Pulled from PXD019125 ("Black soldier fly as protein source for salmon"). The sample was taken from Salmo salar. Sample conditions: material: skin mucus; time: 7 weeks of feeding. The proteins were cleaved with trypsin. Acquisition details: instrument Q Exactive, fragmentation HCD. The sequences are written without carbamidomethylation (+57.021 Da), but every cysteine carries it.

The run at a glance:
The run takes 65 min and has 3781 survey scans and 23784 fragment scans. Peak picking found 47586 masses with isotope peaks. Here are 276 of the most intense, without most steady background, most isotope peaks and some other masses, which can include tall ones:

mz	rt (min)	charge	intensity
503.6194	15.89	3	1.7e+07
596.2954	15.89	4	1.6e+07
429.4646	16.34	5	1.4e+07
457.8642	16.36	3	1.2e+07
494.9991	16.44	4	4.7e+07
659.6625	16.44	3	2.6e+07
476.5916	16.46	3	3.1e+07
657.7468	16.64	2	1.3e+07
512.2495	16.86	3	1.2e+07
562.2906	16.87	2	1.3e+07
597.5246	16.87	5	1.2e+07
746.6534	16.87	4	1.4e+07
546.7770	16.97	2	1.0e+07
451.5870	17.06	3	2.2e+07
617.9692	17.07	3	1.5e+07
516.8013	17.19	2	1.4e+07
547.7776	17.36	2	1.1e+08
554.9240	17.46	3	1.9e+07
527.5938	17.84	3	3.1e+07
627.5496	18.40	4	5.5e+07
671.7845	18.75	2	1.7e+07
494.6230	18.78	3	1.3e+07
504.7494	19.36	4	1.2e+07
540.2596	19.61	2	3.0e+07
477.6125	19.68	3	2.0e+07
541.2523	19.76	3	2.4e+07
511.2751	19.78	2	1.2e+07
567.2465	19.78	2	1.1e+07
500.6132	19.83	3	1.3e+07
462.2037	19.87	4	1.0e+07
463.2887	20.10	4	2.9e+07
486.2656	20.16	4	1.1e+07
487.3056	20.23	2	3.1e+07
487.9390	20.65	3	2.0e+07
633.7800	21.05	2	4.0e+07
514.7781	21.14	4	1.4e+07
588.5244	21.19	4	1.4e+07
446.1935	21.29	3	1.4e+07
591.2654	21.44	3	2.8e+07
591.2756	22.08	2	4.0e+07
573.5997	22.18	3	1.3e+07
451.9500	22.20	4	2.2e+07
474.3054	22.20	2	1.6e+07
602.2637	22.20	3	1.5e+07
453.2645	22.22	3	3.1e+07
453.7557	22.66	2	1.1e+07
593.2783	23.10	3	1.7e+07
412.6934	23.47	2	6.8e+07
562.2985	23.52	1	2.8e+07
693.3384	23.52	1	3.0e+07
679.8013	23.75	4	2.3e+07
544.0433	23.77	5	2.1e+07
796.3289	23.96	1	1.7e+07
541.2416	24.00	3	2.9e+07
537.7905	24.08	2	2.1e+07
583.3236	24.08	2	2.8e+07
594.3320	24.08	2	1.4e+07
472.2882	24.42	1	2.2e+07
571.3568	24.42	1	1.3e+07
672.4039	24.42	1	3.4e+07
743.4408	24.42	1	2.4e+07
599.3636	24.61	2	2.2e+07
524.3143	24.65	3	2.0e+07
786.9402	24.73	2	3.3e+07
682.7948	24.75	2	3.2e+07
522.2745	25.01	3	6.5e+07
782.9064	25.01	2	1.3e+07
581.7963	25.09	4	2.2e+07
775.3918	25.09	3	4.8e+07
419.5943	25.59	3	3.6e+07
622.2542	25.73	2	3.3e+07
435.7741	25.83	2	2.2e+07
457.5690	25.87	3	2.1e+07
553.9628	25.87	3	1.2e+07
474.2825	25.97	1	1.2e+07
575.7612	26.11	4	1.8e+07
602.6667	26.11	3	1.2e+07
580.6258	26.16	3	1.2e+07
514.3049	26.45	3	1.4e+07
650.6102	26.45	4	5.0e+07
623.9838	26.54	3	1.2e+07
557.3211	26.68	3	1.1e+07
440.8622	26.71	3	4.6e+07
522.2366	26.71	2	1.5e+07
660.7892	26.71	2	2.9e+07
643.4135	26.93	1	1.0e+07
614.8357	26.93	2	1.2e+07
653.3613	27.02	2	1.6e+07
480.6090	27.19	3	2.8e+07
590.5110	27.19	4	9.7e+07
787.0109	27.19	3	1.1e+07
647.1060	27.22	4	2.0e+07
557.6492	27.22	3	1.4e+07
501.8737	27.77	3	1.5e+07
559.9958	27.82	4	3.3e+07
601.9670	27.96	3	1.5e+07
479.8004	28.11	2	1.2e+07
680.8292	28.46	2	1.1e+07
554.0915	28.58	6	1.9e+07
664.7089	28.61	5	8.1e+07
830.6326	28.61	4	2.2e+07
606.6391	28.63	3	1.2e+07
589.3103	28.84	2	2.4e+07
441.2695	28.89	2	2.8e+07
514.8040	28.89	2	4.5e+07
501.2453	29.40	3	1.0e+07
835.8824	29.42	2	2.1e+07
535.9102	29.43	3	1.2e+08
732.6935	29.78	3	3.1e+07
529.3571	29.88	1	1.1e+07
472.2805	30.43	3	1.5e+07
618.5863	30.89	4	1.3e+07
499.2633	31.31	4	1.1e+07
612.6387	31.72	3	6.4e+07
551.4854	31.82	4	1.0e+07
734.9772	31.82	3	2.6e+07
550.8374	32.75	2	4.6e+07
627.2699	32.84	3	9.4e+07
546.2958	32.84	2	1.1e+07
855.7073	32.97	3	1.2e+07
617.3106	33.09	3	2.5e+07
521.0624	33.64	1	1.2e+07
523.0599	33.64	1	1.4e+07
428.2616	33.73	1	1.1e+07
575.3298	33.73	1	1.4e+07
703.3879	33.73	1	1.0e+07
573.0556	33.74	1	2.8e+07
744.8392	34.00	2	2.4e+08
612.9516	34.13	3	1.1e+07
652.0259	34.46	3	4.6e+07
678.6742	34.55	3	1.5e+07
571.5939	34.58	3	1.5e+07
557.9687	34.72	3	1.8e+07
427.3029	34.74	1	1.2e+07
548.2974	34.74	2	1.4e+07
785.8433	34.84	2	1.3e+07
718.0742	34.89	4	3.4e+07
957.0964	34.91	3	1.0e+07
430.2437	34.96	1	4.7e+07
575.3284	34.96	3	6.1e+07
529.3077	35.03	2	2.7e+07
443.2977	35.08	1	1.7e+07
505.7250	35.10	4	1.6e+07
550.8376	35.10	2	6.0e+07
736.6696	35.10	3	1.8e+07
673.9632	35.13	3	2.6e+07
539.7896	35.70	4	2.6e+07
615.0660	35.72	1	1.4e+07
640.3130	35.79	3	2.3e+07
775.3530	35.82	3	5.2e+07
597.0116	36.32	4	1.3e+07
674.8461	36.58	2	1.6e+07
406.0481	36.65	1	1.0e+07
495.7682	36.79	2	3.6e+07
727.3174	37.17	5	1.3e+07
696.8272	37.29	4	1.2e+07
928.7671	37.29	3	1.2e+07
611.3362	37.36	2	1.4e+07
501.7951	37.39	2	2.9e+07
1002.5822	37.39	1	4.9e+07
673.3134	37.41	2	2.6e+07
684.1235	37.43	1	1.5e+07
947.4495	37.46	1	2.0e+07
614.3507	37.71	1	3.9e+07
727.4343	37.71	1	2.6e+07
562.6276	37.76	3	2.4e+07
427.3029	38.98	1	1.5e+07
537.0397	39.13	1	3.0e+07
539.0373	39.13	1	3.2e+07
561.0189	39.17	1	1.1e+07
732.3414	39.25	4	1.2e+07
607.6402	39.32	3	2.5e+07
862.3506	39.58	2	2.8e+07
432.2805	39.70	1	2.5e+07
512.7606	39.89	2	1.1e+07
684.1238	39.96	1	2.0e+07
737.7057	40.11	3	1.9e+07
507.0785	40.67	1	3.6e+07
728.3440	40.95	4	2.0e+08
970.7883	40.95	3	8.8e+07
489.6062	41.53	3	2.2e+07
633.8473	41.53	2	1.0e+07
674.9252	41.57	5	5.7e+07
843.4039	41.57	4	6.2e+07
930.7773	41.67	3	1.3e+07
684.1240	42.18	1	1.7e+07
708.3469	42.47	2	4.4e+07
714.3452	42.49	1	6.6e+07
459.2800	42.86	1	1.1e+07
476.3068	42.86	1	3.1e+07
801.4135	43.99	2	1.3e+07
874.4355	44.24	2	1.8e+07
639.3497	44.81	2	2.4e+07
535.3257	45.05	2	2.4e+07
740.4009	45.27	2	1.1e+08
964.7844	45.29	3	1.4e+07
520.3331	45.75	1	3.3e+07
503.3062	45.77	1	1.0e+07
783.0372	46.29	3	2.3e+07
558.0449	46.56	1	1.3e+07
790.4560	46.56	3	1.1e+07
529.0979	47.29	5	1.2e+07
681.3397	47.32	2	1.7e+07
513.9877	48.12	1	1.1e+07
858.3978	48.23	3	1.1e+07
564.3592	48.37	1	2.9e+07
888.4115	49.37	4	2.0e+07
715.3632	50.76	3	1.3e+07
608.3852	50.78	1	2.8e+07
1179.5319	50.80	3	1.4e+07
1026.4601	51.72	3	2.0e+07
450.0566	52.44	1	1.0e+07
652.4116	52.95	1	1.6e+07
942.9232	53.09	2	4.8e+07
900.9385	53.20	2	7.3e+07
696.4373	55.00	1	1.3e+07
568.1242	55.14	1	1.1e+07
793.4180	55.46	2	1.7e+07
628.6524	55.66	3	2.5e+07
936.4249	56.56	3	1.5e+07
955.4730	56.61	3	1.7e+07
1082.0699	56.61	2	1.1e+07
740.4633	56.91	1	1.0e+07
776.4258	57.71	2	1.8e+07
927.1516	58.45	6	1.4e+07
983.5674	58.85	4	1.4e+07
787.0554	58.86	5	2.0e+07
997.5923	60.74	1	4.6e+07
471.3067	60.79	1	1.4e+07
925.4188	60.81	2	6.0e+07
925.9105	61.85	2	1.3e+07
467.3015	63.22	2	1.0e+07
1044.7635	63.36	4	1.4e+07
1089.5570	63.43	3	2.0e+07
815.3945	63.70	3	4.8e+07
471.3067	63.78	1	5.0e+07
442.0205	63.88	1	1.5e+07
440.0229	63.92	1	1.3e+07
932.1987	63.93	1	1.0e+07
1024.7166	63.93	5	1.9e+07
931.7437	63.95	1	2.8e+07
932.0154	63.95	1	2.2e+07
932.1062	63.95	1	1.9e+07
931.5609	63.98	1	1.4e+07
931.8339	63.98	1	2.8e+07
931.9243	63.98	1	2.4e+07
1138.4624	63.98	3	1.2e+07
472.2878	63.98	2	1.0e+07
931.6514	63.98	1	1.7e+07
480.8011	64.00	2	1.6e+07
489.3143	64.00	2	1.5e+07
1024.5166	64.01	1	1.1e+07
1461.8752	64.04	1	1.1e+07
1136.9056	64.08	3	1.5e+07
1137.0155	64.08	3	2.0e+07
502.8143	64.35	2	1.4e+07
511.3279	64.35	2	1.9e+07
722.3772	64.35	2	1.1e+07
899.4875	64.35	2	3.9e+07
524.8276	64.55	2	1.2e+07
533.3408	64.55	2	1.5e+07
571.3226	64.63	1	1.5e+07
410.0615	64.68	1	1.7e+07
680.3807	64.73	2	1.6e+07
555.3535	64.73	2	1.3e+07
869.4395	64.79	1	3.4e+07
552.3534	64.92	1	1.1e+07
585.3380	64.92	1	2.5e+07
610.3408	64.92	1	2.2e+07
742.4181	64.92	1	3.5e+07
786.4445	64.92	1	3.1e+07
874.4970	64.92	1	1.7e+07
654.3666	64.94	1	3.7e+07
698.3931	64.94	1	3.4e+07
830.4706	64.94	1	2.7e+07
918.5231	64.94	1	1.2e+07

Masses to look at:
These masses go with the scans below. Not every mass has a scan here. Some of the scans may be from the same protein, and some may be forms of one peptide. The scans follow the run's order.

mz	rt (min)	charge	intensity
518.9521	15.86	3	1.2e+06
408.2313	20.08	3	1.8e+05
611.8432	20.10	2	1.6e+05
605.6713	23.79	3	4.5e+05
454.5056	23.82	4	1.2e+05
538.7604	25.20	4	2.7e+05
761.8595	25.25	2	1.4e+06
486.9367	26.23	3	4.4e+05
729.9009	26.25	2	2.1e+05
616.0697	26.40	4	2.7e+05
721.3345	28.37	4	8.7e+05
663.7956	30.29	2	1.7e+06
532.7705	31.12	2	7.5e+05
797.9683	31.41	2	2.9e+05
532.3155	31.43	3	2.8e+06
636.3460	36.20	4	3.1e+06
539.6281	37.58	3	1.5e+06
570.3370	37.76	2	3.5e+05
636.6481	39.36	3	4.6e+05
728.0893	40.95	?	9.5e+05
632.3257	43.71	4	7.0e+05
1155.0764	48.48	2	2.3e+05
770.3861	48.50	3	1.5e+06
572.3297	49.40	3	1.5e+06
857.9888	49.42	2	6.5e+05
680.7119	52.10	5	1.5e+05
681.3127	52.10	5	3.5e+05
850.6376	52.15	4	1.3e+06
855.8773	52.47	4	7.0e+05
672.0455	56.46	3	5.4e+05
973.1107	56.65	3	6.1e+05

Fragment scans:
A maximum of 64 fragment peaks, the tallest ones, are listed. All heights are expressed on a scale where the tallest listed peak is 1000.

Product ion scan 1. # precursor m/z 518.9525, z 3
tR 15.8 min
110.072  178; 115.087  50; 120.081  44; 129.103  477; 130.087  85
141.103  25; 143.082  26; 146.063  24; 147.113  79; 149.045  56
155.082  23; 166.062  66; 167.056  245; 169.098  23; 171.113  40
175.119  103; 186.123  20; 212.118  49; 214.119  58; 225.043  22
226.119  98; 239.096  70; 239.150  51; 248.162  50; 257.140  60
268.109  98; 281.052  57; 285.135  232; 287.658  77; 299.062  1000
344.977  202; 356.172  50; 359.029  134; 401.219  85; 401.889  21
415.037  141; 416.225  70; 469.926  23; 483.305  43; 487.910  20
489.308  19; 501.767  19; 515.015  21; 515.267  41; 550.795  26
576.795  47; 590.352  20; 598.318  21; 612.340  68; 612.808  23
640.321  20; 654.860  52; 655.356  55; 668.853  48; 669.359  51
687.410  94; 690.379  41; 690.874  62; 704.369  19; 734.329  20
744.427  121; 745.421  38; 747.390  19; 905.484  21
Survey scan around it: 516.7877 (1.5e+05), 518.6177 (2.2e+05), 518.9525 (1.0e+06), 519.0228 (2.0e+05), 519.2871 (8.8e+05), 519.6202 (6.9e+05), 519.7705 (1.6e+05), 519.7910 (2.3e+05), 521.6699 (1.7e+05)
Interpretation: FHAAAANKGPTLQTK 0.99
Protein: Protein S100-A13 (LOC106569874, A0A1S3M1Y7)
Peak annotations:
110.072	immonium H
120.081	immonium F
129.103	y1-H2O
130.087	y1-NH3
147.113	y1
248.162	y2
257.140	a2
285.135	b2
356.172	b3
469.926	y14 3+
489.308	y4
590.352	y5
687.410	y6
744.427	y7

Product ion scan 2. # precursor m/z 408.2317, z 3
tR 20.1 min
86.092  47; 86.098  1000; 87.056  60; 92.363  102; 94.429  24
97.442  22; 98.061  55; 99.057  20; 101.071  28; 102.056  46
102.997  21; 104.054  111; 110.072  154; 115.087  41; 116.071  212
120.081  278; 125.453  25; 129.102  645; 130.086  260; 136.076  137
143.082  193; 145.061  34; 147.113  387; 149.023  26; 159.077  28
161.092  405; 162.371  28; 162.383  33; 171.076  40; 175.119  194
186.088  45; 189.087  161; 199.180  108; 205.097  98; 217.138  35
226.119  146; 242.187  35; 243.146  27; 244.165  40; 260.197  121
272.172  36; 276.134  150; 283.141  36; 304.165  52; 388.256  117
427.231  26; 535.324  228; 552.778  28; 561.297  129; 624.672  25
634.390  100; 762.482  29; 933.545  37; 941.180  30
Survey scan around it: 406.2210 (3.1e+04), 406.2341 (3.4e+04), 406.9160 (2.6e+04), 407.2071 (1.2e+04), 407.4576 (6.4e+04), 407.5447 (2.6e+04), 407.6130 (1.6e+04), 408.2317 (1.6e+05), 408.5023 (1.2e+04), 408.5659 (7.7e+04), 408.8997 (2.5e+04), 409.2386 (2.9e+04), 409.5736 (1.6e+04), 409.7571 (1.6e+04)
Interpretation: TSTGNKVFGALK 0.99
Protein: Large ribosomal subunit protein uL18 (rpl5a, B5DGH0)
Peak annotations:
86.098	immonium L/I
87.056	immonium N
120.081	immonium F
129.102	y1-H2O
130.086	y1-NH3
147.113	y1
159.077	TG internal
161.092	a2
171.076	b2-H2O
189.087	b2
205.097	FG internal
242.187	y2-H2O
243.146	NK internal
260.197	y2
276.134	FGA internal
304.165	VFG internal
388.256	y4
535.324	y5
634.390	y6
762.482	y7
933.545	y9

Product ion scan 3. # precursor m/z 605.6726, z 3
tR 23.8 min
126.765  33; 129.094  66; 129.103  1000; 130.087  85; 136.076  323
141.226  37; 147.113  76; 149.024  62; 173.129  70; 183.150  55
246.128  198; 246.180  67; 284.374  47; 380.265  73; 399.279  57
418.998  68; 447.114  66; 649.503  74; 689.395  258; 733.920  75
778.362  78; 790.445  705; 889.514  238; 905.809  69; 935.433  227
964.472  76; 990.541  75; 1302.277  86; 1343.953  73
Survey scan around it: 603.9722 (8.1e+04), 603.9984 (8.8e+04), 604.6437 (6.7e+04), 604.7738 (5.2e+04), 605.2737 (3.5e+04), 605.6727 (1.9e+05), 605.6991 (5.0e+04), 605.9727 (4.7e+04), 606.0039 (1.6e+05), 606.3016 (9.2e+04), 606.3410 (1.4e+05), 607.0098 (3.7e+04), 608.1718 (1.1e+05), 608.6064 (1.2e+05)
Interpretation: GVKLYYTTVTASREVK 0.90
Protein: SH3 domain-binding glutamic acid-rich-like protein 3 (SH3L3, B5X4J6)
Peak annotations:
129.103	a2
130.087	y1-NH3
136.076	immonium Y
147.113	y1
246.180	y2
380.265	b4-H2O
689.395	y6
790.445	y7
889.514	y8
990.541	y9

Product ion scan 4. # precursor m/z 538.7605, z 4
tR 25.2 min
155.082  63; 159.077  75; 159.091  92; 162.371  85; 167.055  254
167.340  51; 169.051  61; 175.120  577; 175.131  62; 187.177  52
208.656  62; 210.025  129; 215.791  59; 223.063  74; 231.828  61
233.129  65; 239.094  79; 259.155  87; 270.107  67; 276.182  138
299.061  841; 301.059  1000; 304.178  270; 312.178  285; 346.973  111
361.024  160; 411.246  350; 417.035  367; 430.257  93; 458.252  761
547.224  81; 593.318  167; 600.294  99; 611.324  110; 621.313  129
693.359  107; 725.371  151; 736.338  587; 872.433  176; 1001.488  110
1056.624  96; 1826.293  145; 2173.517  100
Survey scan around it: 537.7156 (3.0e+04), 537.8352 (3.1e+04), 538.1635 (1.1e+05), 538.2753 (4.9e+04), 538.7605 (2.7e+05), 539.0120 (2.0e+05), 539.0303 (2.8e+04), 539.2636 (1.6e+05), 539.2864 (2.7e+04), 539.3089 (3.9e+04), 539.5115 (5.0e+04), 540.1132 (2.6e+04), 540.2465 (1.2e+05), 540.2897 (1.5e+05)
Interpretation: RFPGYDAESKEFNAEVHR 0.99
Protein: Large ribosomal subunit protein uL18 (rpl5a, B5DGH0)
Peak annotations:
155.082	PG internal
175.120	y1
276.182	a2
304.178	b2
312.178	y2
411.246	y3
430.257	a4
458.252	b4
593.318	y5-H2O
600.294	y10-NH3 2+
611.324	y5
621.313	b5
725.371	y6
736.338	b6
872.433	y7
1001.488	y8

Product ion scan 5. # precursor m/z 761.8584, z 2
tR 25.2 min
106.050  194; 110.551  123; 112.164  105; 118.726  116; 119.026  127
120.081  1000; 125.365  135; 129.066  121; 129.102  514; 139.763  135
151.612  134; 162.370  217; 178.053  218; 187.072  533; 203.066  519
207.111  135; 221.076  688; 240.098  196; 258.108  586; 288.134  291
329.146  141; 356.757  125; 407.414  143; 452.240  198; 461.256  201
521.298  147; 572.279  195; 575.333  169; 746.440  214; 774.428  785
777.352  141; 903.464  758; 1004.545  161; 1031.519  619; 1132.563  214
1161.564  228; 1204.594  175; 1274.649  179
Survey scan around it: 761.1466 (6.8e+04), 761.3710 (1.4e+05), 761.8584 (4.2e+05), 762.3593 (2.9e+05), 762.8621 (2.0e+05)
Interpretation: ASFLRAQEQEAADS 0.90
Protein: Large ribosomal subunit protein uL18 (rpl5a, B5DGH0)
Peak annotations:
106.050	y1
120.081	immonium F
187.072	AD internal
203.066	y2-H2O
221.076	y2
240.098	QE-H2O internal
258.108	QE internal
288.134	b3-H2O
329.146	AQE internal
452.240	b8 2+
572.279	b10-NH3 2+
575.333	b5
774.428	b7
903.464	b8
1031.519	b9

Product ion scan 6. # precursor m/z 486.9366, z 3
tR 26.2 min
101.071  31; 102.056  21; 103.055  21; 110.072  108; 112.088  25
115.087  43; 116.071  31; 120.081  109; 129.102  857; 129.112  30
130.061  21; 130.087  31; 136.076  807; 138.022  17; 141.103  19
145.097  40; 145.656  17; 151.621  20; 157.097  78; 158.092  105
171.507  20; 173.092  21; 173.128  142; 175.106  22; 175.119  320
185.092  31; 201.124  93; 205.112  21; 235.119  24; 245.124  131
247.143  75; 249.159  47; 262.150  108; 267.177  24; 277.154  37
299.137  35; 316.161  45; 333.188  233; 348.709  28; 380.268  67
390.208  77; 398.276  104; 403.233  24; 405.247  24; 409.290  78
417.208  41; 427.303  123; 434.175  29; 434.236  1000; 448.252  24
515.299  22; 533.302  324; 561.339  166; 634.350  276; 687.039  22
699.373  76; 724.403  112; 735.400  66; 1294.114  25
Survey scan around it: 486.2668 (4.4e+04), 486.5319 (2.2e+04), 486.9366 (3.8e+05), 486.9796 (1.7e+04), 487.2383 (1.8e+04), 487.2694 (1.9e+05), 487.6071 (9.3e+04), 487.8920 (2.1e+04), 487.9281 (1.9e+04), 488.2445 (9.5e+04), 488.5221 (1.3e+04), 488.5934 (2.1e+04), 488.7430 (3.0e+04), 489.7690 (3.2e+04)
Against scan 3, this peptide measures about 356.21 Da lighter. Moved by the same mass: scan 3's y6 to 333.188 (y3 here), y7 to 434.236 (y4 here), y8 to 533.302 (y5 here).
Interpretation: GVKLYYTTVTASR 0.99
Protein: SH3 domain-binding glutamic acid-rich-like protein 3 (SH3L3, B5X4J6)
Peak annotations:
112.088	immonium R-NH3
129.102	a2
129.112	immonium R
136.076	immonium Y
145.097	TA-CO internal
157.097	b2
158.092	y1-NH3
173.092	TA internal
173.128	TV-CO internal
175.119	y1
201.124	TV internal
245.124	y2-NH3
249.159	LY-CO internal
262.150	y2
277.154	LY internal
316.161	y3-NH3
333.188	y3
380.268	b4-H2O
398.276	b4
405.247	KLY internal
417.208	y4-NH3
434.236	y4
515.299	y5-H2O
533.302	y5
561.339	b5
634.350	y6
724.403	b6
735.400	y7

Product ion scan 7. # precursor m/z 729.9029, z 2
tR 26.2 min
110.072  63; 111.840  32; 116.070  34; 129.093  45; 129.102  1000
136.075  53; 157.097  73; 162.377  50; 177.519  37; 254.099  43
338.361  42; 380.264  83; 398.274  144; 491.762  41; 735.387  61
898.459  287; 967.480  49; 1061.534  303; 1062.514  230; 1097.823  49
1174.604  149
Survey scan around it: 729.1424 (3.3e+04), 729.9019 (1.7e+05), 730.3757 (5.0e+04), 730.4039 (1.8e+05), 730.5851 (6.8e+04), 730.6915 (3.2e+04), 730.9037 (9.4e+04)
The same neutral mass as scan 6, at another charge and at about the same time. The peaks in common include scan 6's b2, b4 and y7.
Interpretation: GVKLYYTTVTASR 0.90
Protein: SH3 domain-binding glutamic acid-rich-like protein 3 (SH3L3, B5X4J6)
Peak annotations:
129.102	a2
136.075	immonium Y
157.097	b2
380.264	b4-H2O
398.274	b4
735.387	y7
898.459	y8
1061.534	y9
1174.604	y10

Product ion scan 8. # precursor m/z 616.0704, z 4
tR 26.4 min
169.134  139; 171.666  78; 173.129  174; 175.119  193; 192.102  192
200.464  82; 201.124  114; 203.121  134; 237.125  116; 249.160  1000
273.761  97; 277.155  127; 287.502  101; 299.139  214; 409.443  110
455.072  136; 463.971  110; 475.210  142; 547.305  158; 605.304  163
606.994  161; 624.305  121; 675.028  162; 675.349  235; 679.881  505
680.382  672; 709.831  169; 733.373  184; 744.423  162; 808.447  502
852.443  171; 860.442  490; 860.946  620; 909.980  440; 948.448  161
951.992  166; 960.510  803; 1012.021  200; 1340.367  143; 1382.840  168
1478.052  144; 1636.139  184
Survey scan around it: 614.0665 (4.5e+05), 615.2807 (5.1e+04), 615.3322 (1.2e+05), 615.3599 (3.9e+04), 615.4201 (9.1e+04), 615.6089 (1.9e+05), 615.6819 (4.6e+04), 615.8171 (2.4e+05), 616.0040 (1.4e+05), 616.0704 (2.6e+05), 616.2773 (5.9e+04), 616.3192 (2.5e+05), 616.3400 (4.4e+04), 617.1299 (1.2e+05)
Interpretation: LYYTTVTASREVKSQQAEVMR as its M+1 isotope 0.90
Protein: SH3 domain-binding glutamic acid-rich-like protein 3 (SH3L3, B5X4J6)
Peak annotations:
173.129	TV-CO internal
175.119	y1
201.124	TV internal
203.121	y3 2+
249.160	a2
277.155	b2
605.304	y5
606.994	y16 3+
624.305	b5-H2O
733.373	y6
860.442	y15 2+
860.946	y15 2+ isotope
909.980	y16 2+
948.448	y8
951.992	y17-NH3 2+
960.510	y17 2+

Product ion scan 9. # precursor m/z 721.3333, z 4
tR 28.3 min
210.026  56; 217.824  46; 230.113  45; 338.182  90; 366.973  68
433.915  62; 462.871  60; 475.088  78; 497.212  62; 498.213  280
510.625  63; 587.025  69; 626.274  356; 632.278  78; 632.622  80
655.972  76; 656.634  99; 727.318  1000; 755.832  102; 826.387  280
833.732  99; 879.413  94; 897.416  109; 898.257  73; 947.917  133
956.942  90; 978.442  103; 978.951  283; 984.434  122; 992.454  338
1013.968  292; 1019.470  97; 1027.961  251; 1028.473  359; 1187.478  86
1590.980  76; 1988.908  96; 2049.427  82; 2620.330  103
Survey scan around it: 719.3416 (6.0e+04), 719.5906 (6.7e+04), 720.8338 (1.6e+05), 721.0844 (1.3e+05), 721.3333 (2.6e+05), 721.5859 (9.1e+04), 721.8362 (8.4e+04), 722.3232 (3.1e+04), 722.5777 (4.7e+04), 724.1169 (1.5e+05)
Interpretation: SGTHNMYREYRDLTTSAAVTQCYR as its M+2 isotope 0.90
Protein: Large ribosomal subunit protein eL20 (rpl18a, O57561)
Peak annotations:
230.113	TQ internal
338.182	y2
497.212	b5
498.213	y3
626.274	y4
727.318	y5
755.832	b12 2+
826.387	y6
879.413	y7-H2O
897.416	y7
947.917	b16-H2O 2+
956.942	b16 2+
992.454	b17 2+
1019.470	b18-NH3 2+
1027.961	b18 2+

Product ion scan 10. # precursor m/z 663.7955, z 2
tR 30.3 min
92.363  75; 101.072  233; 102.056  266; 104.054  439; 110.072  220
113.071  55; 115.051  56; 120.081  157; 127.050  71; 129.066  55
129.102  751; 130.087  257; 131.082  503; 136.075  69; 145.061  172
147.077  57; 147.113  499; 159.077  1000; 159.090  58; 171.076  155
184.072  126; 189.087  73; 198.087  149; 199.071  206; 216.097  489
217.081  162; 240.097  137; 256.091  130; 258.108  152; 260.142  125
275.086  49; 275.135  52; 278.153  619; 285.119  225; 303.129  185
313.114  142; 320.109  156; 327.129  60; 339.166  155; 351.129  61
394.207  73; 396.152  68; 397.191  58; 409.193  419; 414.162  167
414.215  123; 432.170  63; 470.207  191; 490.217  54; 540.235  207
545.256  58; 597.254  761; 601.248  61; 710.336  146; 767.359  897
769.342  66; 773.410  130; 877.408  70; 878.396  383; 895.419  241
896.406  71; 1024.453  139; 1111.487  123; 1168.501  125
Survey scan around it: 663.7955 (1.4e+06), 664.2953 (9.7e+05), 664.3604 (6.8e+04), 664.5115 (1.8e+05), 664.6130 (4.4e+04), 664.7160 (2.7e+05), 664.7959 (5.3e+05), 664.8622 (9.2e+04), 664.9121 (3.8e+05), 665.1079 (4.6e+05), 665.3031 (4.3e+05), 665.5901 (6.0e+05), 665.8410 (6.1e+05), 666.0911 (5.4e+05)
Interpretation: TGGSEQGLGMMMK 0.99
Protein: Protein S100-A13 (LOC106569874, A0A1S3M1Y7)
Peak annotations:
101.072	immonium Q
102.056	immonium E
104.054	immonium M
115.051	GG internal
127.050	GS-H2O internal
129.102	y1-H2O
130.087	y1-NH3
131.082	a2
145.061	GS internal
147.113	y1
159.077	b2
189.087	SE-CO internal
198.087	b3-H2O
199.071	SE-H2O internal
216.097	b3
217.081	SE internal
240.097	EQ-H2O internal
258.108	EQ internal
260.142	y2-H2O
275.135	a4
278.153	y2
285.119	b4-H2O
303.129	b4
320.109	GMM internal
409.193	y3
414.162	b5-H2O
432.170	b5
540.235	y4
597.254	y5
710.336	y6
767.359	y7
769.342	b9-H2O
878.396	y8-NH3
895.419	y8
1024.453	y9
1111.487	y10

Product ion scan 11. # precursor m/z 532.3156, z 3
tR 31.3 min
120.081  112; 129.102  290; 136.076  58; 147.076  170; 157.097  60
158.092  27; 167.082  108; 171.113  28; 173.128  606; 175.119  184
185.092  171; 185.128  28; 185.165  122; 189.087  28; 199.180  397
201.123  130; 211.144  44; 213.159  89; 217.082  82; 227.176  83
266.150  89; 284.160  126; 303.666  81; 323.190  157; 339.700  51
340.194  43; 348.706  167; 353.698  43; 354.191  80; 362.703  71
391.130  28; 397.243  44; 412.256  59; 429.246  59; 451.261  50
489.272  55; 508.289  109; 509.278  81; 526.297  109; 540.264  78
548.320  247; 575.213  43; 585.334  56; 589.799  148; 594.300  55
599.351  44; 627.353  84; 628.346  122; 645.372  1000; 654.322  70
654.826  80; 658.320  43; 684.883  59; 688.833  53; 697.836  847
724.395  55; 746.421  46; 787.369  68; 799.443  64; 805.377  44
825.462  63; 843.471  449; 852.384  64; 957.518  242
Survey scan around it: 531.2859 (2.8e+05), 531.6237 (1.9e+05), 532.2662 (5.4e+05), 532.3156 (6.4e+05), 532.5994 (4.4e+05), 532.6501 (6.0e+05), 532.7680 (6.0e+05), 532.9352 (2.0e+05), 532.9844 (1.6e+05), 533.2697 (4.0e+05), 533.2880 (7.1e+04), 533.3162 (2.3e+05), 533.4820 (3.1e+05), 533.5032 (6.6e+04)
Interpretation: LLPSVKNPTPPLYR 0.99
Protein: Large ribosomal subunit protein eL20 (rpl18a, O57561)
Peak annotations:
136.076	immonium Y
158.092	y1-NH3
175.119	y1
199.180	a2
227.176	b2
266.150	y4-NH3 2+
284.160	PSV internal
323.190	y5 2+
397.243	LPSV internal
412.256	PSVK internal
429.246	SVKN internal
526.297	PSVKN internal
548.320	y4
627.353	y11-H2O 2+
628.346	y5-NH3
645.372	y5
684.883	y12 2+
746.421	y6
825.462	y7-H2O
843.471	y7
957.518	y8

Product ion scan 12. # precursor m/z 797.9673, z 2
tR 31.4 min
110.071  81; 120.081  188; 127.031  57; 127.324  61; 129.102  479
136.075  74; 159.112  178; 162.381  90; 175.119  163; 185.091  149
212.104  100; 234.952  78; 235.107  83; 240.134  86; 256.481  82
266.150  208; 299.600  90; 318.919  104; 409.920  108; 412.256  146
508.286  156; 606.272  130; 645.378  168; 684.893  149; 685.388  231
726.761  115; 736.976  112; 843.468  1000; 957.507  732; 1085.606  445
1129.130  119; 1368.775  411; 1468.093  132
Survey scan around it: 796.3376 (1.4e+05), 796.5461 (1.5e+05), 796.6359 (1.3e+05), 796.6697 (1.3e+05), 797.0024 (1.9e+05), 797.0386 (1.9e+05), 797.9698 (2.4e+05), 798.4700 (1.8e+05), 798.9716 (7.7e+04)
The same neutral mass as scan 11, in a different charge state and at about the same time. The peaks in common include scan 11's y1, y5, y7, y8 and y12 2+.
Interpretation: LLPSVKNPTPPLYR 0.90
Protein: Large ribosomal subunit protein eL20 (rpl18a, O57561)
Peak annotations:
136.075	immonium Y
175.119	y1
185.091	PS internal
212.104	NP internal
412.256	PSVK internal
645.378	y5
684.893	y12 2+
685.388	y12 2+ isotope
843.468	y7
957.507	y8
1085.606	y9
1368.775	y12

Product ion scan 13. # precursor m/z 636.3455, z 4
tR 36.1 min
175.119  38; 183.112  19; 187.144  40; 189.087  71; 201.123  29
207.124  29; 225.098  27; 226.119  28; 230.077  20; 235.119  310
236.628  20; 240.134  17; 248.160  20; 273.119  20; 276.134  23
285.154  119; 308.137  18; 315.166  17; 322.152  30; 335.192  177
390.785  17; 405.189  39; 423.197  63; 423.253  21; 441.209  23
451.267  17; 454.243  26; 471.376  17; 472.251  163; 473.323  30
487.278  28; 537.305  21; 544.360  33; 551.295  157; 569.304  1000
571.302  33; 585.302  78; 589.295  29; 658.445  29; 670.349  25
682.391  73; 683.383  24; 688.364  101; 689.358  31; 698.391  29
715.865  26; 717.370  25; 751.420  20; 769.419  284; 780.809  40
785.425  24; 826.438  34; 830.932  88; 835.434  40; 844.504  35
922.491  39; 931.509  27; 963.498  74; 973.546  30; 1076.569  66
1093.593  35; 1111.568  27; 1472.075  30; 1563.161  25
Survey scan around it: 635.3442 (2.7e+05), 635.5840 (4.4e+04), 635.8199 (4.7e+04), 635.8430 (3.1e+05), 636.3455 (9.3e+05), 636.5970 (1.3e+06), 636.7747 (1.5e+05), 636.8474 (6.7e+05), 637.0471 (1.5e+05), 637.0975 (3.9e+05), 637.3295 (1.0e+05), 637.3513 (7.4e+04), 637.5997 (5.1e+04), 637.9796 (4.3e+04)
Interpretation: TSTGNKVFGALKGAVDGGLSIPHSTK 0.99
Protein: Large ribosomal subunit protein uL18 (rpl5a, B5DGH0)
Peak annotations:
183.112	LS-H2O internal
189.087	b2
201.123	LS internal
207.124	PH-CO internal
225.098	HS internal
230.077	DGG internal
235.119	PH internal
236.628	y4 2+
248.160	y2
273.119	TGN internal
276.134	FGA internal
285.154	y5 2+
315.166	GGLS internal
322.152	PHS internal
335.192	y3
423.197	PHST internal
454.243	y4-H2O
472.251	y4
551.295	y5-H2O
569.304	y5
589.295	b6
670.349	b7-H2O
682.391	y6
688.364	b7
751.420	y7-H2O
769.419	y7
785.425	y24 3+
830.932	b18 2+
835.434	b8
922.491	y9-NH3
963.498	b10
1076.569	b11
1111.568	y11

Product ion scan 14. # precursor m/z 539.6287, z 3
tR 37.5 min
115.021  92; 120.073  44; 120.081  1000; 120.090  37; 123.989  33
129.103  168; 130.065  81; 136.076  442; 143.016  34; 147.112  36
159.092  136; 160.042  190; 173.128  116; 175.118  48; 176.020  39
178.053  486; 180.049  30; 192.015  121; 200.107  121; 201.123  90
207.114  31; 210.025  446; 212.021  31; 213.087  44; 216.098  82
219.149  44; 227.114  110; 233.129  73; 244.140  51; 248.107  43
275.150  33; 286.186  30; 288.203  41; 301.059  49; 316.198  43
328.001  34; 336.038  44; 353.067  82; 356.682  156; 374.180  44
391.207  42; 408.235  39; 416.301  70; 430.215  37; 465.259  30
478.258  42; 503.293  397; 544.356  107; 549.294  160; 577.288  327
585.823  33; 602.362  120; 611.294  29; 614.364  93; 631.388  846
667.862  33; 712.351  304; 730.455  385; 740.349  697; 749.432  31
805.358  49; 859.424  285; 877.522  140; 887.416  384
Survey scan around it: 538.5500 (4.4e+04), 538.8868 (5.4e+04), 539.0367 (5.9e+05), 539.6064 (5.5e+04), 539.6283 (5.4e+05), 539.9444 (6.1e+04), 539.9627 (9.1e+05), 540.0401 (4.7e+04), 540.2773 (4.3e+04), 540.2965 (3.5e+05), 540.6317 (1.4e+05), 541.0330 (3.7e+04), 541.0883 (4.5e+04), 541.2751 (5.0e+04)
Interpretation: SRFWYFVSQLRK 0.99
Protein: Large ribosomal subunit protein eL20 (rpl18a, O57561)
Peak annotations:
120.081	immonium F
129.103	y1-H2O
136.076	immonium Y
147.112	y1
159.092	immonium W
216.098	SQ internal
227.114	b2-NH3
244.140	b2
286.186	y2-NH3
316.198	y5 2+
374.180	b3-NH3
391.207	b3
416.301	y3
544.356	y4
549.294	a4
577.288	b4
614.364	y5-NH3
631.388	y5
712.351	a5
730.455	y6
740.349	b5
859.424	a6
877.522	y7
887.416	b6

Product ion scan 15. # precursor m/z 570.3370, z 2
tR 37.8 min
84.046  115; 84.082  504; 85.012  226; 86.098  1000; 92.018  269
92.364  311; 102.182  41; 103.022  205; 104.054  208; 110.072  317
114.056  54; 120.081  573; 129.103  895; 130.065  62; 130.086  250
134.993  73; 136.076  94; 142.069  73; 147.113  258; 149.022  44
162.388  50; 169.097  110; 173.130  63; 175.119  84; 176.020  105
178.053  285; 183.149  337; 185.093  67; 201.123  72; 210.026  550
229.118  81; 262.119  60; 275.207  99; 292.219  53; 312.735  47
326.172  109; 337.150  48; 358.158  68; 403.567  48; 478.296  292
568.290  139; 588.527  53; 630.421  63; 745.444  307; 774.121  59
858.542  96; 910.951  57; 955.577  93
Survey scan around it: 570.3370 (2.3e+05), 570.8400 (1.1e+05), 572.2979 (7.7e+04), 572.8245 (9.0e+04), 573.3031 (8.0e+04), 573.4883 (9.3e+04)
Interpretation: [Acetyl]-AAPIDLELKK 0.99
Protein: Prefoldin subunit 1 (PFD1, B5XEW9)
Peak annotations:
84.046	immonium E-H2O
84.082	immonium K-NH3
86.098	immonium L/I
114.056	b1
129.103	y1-H2O
130.086	y1-NH3
147.113	y1
185.093	b2
275.207	y2
326.172	PID internal
478.296	y8 2+
630.421	y5
745.444	y6
858.542	y7
955.577	y8

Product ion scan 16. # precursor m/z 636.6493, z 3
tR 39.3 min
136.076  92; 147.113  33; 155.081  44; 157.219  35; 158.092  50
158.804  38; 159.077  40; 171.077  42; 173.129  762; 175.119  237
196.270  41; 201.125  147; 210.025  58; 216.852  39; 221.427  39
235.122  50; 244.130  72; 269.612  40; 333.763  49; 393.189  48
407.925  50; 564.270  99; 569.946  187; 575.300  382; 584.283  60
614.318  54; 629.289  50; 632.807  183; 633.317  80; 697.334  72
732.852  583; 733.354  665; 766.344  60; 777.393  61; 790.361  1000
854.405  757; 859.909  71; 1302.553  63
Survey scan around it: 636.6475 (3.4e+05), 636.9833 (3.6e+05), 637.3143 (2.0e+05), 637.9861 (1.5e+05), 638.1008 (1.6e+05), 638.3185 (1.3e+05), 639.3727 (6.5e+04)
Interpretation: TVKDAEDNIREMLMSR 0.99
Protein: Prefoldin subunit 1 (PFD1, B5XEW9)
Peak annotations:
158.092	y1-NH3
173.129	a2
175.119	y1
201.125	b2
244.130	KD internal
393.189	y3
569.946	y14 3+
575.300	y9 2+
632.807	y10 2+
697.334	y11 2+
732.852	y12 2+
733.354	y12 2+ isotope
766.344	y6
790.361	y13 2+
854.405	y14 2+

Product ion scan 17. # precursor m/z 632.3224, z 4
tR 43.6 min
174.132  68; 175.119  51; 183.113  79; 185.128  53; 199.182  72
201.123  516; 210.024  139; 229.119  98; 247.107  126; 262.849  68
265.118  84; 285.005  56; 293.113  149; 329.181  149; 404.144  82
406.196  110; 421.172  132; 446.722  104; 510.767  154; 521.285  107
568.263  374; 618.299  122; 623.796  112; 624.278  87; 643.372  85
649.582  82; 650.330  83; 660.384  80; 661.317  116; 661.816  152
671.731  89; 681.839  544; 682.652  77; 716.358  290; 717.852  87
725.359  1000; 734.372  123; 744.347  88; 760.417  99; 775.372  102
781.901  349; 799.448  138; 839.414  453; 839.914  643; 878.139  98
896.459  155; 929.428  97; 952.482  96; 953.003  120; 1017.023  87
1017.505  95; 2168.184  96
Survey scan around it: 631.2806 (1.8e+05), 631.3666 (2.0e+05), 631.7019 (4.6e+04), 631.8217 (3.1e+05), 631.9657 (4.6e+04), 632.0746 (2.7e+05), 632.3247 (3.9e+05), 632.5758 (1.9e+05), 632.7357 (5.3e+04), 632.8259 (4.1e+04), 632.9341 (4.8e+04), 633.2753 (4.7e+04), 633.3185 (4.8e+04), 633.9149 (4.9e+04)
Interpretation: SIQYELIDISVGGEVRDEMRSK as its M+2 isotope 0.99
Protein: SH3 domain-binding glutamic acid-rich-like protein 3 (SH3L3, B5X4J6)
Peak annotations:
183.113	b2-H2O
201.123	b2
229.119	ID internal
265.118	YE-CO internal
293.113	YE internal
329.181	b3
406.196	YEL internal
421.172	QYE internal
510.767	y8 2+
521.285	y4
623.796	y11-NH3 2+
650.330	y5
681.839	y12 2+
716.358	b6-H2O
725.359	y13 2+
734.372	b6
781.901	y14 2+
839.414	y15 2+
839.914	y15 2+ isotope
1017.023	y18 2+

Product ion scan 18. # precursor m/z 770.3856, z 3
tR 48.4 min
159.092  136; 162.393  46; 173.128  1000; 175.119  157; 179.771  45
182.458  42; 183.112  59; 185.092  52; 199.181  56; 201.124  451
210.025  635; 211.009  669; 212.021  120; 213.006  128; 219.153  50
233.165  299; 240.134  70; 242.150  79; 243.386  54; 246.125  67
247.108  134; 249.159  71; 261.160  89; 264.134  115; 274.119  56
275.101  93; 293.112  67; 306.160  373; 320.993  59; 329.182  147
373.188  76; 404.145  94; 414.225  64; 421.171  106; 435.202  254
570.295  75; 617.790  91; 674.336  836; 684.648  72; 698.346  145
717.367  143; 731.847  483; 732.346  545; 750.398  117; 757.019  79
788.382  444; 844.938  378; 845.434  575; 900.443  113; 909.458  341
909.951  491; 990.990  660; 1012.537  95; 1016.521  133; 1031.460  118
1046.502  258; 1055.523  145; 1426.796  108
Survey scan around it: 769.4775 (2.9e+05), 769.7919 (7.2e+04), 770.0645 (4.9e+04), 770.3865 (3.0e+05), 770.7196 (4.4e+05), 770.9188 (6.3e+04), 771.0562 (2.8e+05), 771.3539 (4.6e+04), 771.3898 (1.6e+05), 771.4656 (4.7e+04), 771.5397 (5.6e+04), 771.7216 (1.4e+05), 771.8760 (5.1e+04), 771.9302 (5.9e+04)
Interpretation: SIQYELIDISVGGEVRDEMR 0.99
Protein: SH3 domain-binding glutamic acid-rich-like protein 3 (SH3L3, B5X4J6)
Peak annotations:
173.128	a2
175.119	y1
183.112	b2-H2O
201.124	b2
242.150	IQ internal
275.101	YE-H2O internal
293.112	YE internal
306.160	y2
329.182	b3
421.171	QYE internal
435.202	y3
617.790	y11 2+
674.336	y12 2+
731.847	y13 2+
732.346	y13 2+ isotope
788.382	y14 2+
844.938	y15 2+
845.434	y15 2+ isotope
900.443	y16-H2O 2+
909.458	y16 2+
990.990	y17 2+
1031.460	y9-NH3
1046.502	y18-NH3 2+

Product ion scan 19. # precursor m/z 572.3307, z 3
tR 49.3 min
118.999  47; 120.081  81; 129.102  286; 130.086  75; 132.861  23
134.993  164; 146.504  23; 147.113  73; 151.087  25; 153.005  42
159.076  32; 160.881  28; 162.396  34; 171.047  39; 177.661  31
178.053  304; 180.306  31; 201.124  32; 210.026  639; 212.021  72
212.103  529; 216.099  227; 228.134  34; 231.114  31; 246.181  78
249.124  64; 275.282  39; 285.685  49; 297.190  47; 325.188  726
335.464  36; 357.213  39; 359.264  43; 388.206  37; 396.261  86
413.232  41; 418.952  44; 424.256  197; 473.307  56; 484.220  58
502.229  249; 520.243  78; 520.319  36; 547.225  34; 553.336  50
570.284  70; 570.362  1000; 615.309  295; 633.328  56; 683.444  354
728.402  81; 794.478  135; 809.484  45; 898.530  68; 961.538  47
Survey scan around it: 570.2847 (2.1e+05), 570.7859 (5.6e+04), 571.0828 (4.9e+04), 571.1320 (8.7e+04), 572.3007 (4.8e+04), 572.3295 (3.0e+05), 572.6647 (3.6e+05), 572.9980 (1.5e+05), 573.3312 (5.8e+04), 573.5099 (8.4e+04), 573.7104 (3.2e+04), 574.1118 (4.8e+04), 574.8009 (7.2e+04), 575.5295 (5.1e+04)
Interpretation: EFKDLLASQLPNLVK 0.99
Protein: Protein S100-A13 (LOC106569874, A0A1S3M1Y7)
Peak annotations:
120.081	immonium F
129.102	y1-H2O
130.086	y1-NH3
147.113	y1
159.076	AS internal
212.103	PN internal
216.099	SQ internal
228.134	NL internal
246.181	y2
249.124	a2
285.685	y5 2+
325.188	LPN internal
357.213	KDL internal
359.264	y3
424.256	PNLV internal
473.307	y4
502.229	b4-H2O
520.243	b4
553.336	y5-NH3
570.362	y5
615.309	b5-H2O
633.328	b5
683.444	y6
728.402	b6-H2O
794.478	y7-NH3
898.530	y8

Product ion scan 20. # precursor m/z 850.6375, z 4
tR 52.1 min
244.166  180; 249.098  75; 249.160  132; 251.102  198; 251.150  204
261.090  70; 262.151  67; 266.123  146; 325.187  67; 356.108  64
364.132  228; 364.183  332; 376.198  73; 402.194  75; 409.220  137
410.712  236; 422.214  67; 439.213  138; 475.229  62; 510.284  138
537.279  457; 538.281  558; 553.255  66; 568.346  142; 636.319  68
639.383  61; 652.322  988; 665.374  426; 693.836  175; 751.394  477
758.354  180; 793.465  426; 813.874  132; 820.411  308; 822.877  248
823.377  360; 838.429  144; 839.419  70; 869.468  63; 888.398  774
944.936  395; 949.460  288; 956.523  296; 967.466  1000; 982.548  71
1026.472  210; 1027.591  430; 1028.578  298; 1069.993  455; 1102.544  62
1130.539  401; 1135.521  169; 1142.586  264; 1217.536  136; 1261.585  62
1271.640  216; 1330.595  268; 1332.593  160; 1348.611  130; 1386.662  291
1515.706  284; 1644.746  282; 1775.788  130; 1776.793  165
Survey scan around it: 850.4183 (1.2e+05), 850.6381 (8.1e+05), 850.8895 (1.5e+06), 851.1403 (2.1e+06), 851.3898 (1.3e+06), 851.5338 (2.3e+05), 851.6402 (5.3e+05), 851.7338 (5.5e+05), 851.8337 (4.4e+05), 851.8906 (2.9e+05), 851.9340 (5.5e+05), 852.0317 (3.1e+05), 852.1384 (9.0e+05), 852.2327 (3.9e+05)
Interpretation: HIMGVNVSEYMSYLMEEDEDAYKKQFSR 0.99
Protein: Large ribosomal subunit protein uL18 (rpl5a, B5DGH0)
Peak annotations:
251.102	SY internal
251.150	b2
261.090	ME internal
262.151	y2
364.183	b3-H2O
376.198	b7 2+
409.220	y3
410.712	b8-H2O 2+
439.213	b4
475.229	b9-H2O 2+
510.284	a5
537.279	y4
538.281	b5
636.319	y10 2+
652.322	b6
665.374	y5
693.836	y11 2+
751.394	b7
758.354	y12 2+
793.465	y6
813.874	y13-H2O 2+
820.411	b8-H2O
822.877	y13 2+
823.377	y13 2+ isotope
838.429	b8
888.398	y14 2+
944.936	y15 2+
949.460	b9-H2O
956.523	y7
967.466	b9
1026.472	y16 2+
1069.993	y17 2+
1130.539	b10
1135.521	y18 2+
1142.586	y9
1261.585	b11
1271.640	y10
1330.595	b12-H2O
1348.611	b12
1386.662	y11
1515.706	y12
1644.746	y13
1775.788	y14
1776.793	y14 isotope

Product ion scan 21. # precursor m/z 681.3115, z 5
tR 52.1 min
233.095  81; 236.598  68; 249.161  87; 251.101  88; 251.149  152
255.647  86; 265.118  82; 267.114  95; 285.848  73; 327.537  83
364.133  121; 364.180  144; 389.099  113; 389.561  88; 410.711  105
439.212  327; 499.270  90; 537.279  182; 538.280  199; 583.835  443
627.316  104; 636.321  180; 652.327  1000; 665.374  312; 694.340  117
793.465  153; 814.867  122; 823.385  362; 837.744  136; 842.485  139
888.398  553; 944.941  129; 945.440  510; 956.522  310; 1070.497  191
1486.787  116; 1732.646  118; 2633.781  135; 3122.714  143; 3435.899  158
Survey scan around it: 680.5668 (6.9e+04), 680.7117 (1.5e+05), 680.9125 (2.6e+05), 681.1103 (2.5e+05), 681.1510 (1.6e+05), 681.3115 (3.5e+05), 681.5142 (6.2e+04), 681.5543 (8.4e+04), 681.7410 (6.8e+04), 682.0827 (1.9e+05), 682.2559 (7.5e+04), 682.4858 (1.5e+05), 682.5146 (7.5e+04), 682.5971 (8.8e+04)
Interpretation: HIMGVNVSEYMSYLMEEDEDAYKKQFSR as its M+3 isotope 0.90
Protein: Large ribosomal subunit protein uL18 (rpl5a, B5DGH0)
Peak annotations:
251.101	SY internal
251.149	b2
364.180	b3-H2O
410.711	b8-H2O 2+
439.212	b4
537.279	y4
538.280	b5
627.316	y10-H2O 2+
636.321	y10 2+
652.327	b6
665.374	y5
793.465	y6
888.398	y14 2+
944.941	y15 2+
945.440	y15 2+ isotope
956.522	y7

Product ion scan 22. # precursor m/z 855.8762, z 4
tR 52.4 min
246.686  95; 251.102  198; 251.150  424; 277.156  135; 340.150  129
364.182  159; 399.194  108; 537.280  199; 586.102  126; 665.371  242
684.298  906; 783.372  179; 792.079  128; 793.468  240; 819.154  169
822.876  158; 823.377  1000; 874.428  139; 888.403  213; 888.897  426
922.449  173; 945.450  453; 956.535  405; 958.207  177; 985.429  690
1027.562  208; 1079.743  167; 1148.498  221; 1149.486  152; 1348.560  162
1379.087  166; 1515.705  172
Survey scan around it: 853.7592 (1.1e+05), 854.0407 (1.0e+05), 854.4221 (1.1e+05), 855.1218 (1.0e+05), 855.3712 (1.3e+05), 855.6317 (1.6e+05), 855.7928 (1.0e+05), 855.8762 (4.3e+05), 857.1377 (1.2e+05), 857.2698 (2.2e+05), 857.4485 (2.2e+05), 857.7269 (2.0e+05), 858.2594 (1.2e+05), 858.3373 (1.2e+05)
Interpretation: HIMGMNVSDYMSYLMEEDEDAYKKQFSR as its M+3 isotope 0.90
Protein: a variant or close relative of Large ribosomal subunit protein uL18 (rpl5a, B5DGH0)
Peak annotations:
251.102	SY internal
251.150	b2
277.156	YL internal
364.182	b3-H2O
537.280	y4
665.371	y5
684.298	b6
783.372	b7
793.468	y6
822.876	y13 2+
823.377	y13 2+ isotope
888.403	y14 2+
956.535	y7
985.429	b9
1027.562	y8
1148.498	b10
1348.560	b12-H2O
1515.705	y12

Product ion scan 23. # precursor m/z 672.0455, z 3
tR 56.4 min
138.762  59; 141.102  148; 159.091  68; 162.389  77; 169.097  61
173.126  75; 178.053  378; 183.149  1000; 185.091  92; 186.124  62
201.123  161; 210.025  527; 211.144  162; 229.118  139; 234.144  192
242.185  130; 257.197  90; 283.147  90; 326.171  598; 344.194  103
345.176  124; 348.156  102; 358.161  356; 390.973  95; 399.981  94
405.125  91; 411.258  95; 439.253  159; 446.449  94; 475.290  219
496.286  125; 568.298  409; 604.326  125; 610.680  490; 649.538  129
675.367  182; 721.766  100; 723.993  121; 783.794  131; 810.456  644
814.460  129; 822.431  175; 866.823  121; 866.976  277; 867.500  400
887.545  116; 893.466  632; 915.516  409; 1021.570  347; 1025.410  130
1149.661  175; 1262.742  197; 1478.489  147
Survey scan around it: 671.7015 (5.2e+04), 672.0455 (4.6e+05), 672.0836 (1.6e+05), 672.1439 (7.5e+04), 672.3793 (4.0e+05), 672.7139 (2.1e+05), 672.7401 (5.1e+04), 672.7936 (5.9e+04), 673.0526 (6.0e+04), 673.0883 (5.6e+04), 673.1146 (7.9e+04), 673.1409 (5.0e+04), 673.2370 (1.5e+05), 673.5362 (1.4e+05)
Compared with scan 15, this peptide measures about 874.46 Da heavier. Recurring here: that scan's b2. Moved by the same mass, divided by the ion's charge: scan 15's y1 to 1021.570 (y9 here), y2 to 1149.661 (y10 here), y8 2+ to 915.516 (y16 2+ here).
Interpretation: [Acetyl]-AAPIDLELKKAFAELQSK 0.99
Protein: Prefoldin subunit 1 (PFD1, B5XEW9)
Peak annotations:
185.091	b2
234.144	y2
326.171	PID internal
344.194	y3-H2O
345.176	y3-NH3
348.156	FAE internal
358.161	DLE internal
439.253	PIDL internal
475.290	y4
568.298	PIDLE internal
604.326	y5
610.680	y16 3+
675.367	y6
810.456	y14 2+
822.431	y7
893.466	y8
915.516	y16 2+
1021.570	y9
1149.661	y10
1262.742	y11

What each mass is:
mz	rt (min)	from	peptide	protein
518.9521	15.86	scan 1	FHAAAANKGPTLQTK	Protein S100-A13 (A0A1S3M1Y7)
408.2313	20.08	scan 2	TSTGNKVFGALK	rpl5a
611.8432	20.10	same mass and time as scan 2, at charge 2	TSTGNKVFGALK	rpl5a
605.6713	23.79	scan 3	GVKLYYTTVTASREVK	SH3L3
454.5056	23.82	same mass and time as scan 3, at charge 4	GVKLYYTTVTASREVK	SH3L3
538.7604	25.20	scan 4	RFPGYDAESKEFNAEVHR	rpl5a
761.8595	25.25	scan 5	ASFLRAQEQEAADS	rpl5a
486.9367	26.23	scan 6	GVKLYYTTVTASR	SH3L3
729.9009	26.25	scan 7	GVKLYYTTVTASR	SH3L3
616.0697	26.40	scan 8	LYYTTVTASREVKSQQAEVMR as its M+1 isotope	SH3L3
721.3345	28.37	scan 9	SGTHNMYREYRDLTTSAAVTQCYR as its M+2 isotope	rpl18a
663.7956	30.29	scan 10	TGGSEQGLGMMMK	Protein S100-A13 (A0A1S3M1Y7)
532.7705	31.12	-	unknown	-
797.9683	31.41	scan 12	LLPSVKNPTPPLYR	rpl18a
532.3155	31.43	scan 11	LLPSVKNPTPPLYR	rpl18a
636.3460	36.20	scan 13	TSTGNKVFGALKGAVDGGLSIPHSTK	rpl5a
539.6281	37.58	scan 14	SRFWYFVSQLRK	rpl18a
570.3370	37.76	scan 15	[Acetyl]-AAPIDLELKK	PFD1
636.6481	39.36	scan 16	TVKDAEDNIREMLMSR	PFD1
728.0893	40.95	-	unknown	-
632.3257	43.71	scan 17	SIQYELIDISVGGEVRDEMRSK as its M+2 isotope	SH3L3
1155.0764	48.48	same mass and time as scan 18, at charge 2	SIQYELIDISVGGEVRDEMR	SH3L3
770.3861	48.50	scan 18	SIQYELIDISVGGEVRDEMR	SH3L3
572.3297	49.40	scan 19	EFKDLLASQLPNLVK	Protein S100-A13 (A0A1S3M1Y7)
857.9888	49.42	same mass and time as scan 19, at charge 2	EFKDLLASQLPNLVK	Protein S100-A13 (A0A1S3M1Y7)
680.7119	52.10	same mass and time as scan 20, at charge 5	HIMGVNVSEYMSYLMEEDEDAYKKQFSR	rpl5a
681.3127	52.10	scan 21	HIMGVNVSEYMSYLMEEDEDAYKKQFSR as its M+3 isotope	rpl5a
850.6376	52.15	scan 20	HIMGVNVSEYMSYLMEEDEDAYKKQFSR	rpl5a
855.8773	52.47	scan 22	HIMGMNVSDYMSYLMEEDEDAYKKQFSR as its M+3 isotope	a variant or close relative of rpl5a
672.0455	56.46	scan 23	[Acetyl]-AAPIDLELKKAFAELQSK	PFD1
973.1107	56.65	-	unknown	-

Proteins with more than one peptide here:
- Scans 1, 10 and 19: 3 peptides of Protein S100-A13 (LOC106569874, A0A1S3M1Y7). These scans cover residues 19-61 of its 103 residues.
- Scans 2, 4, 5, 13, 20, 21 and 22: 6 peptides of Large ribosomal subunit protein uL18 (rpl5a, B5DGH0) or of its close relatives.
- Scans 3, 6, 7, 8, 17 and 18: 5 peptides of SH3 domain-binding glutamic acid-rich-like protein 3 (SH3L3, B5X4J6). These scans cover residues 2-25 and 31-52 of its 92 residues.
- Scans 9, 11, 12 and 14: 3 peptides of Large ribosomal subunit protein eL20 (rpl18a, O57561). These scans cover residues 16-29, 42-53 and 88-111 of its 176 residues.
- Scans 15, 16 and 23: 3 peptides of Prefoldin subunit 1 (PFD1, B5XEW9). These scans cover residues 2-19 and 104-119 of its 122 residues.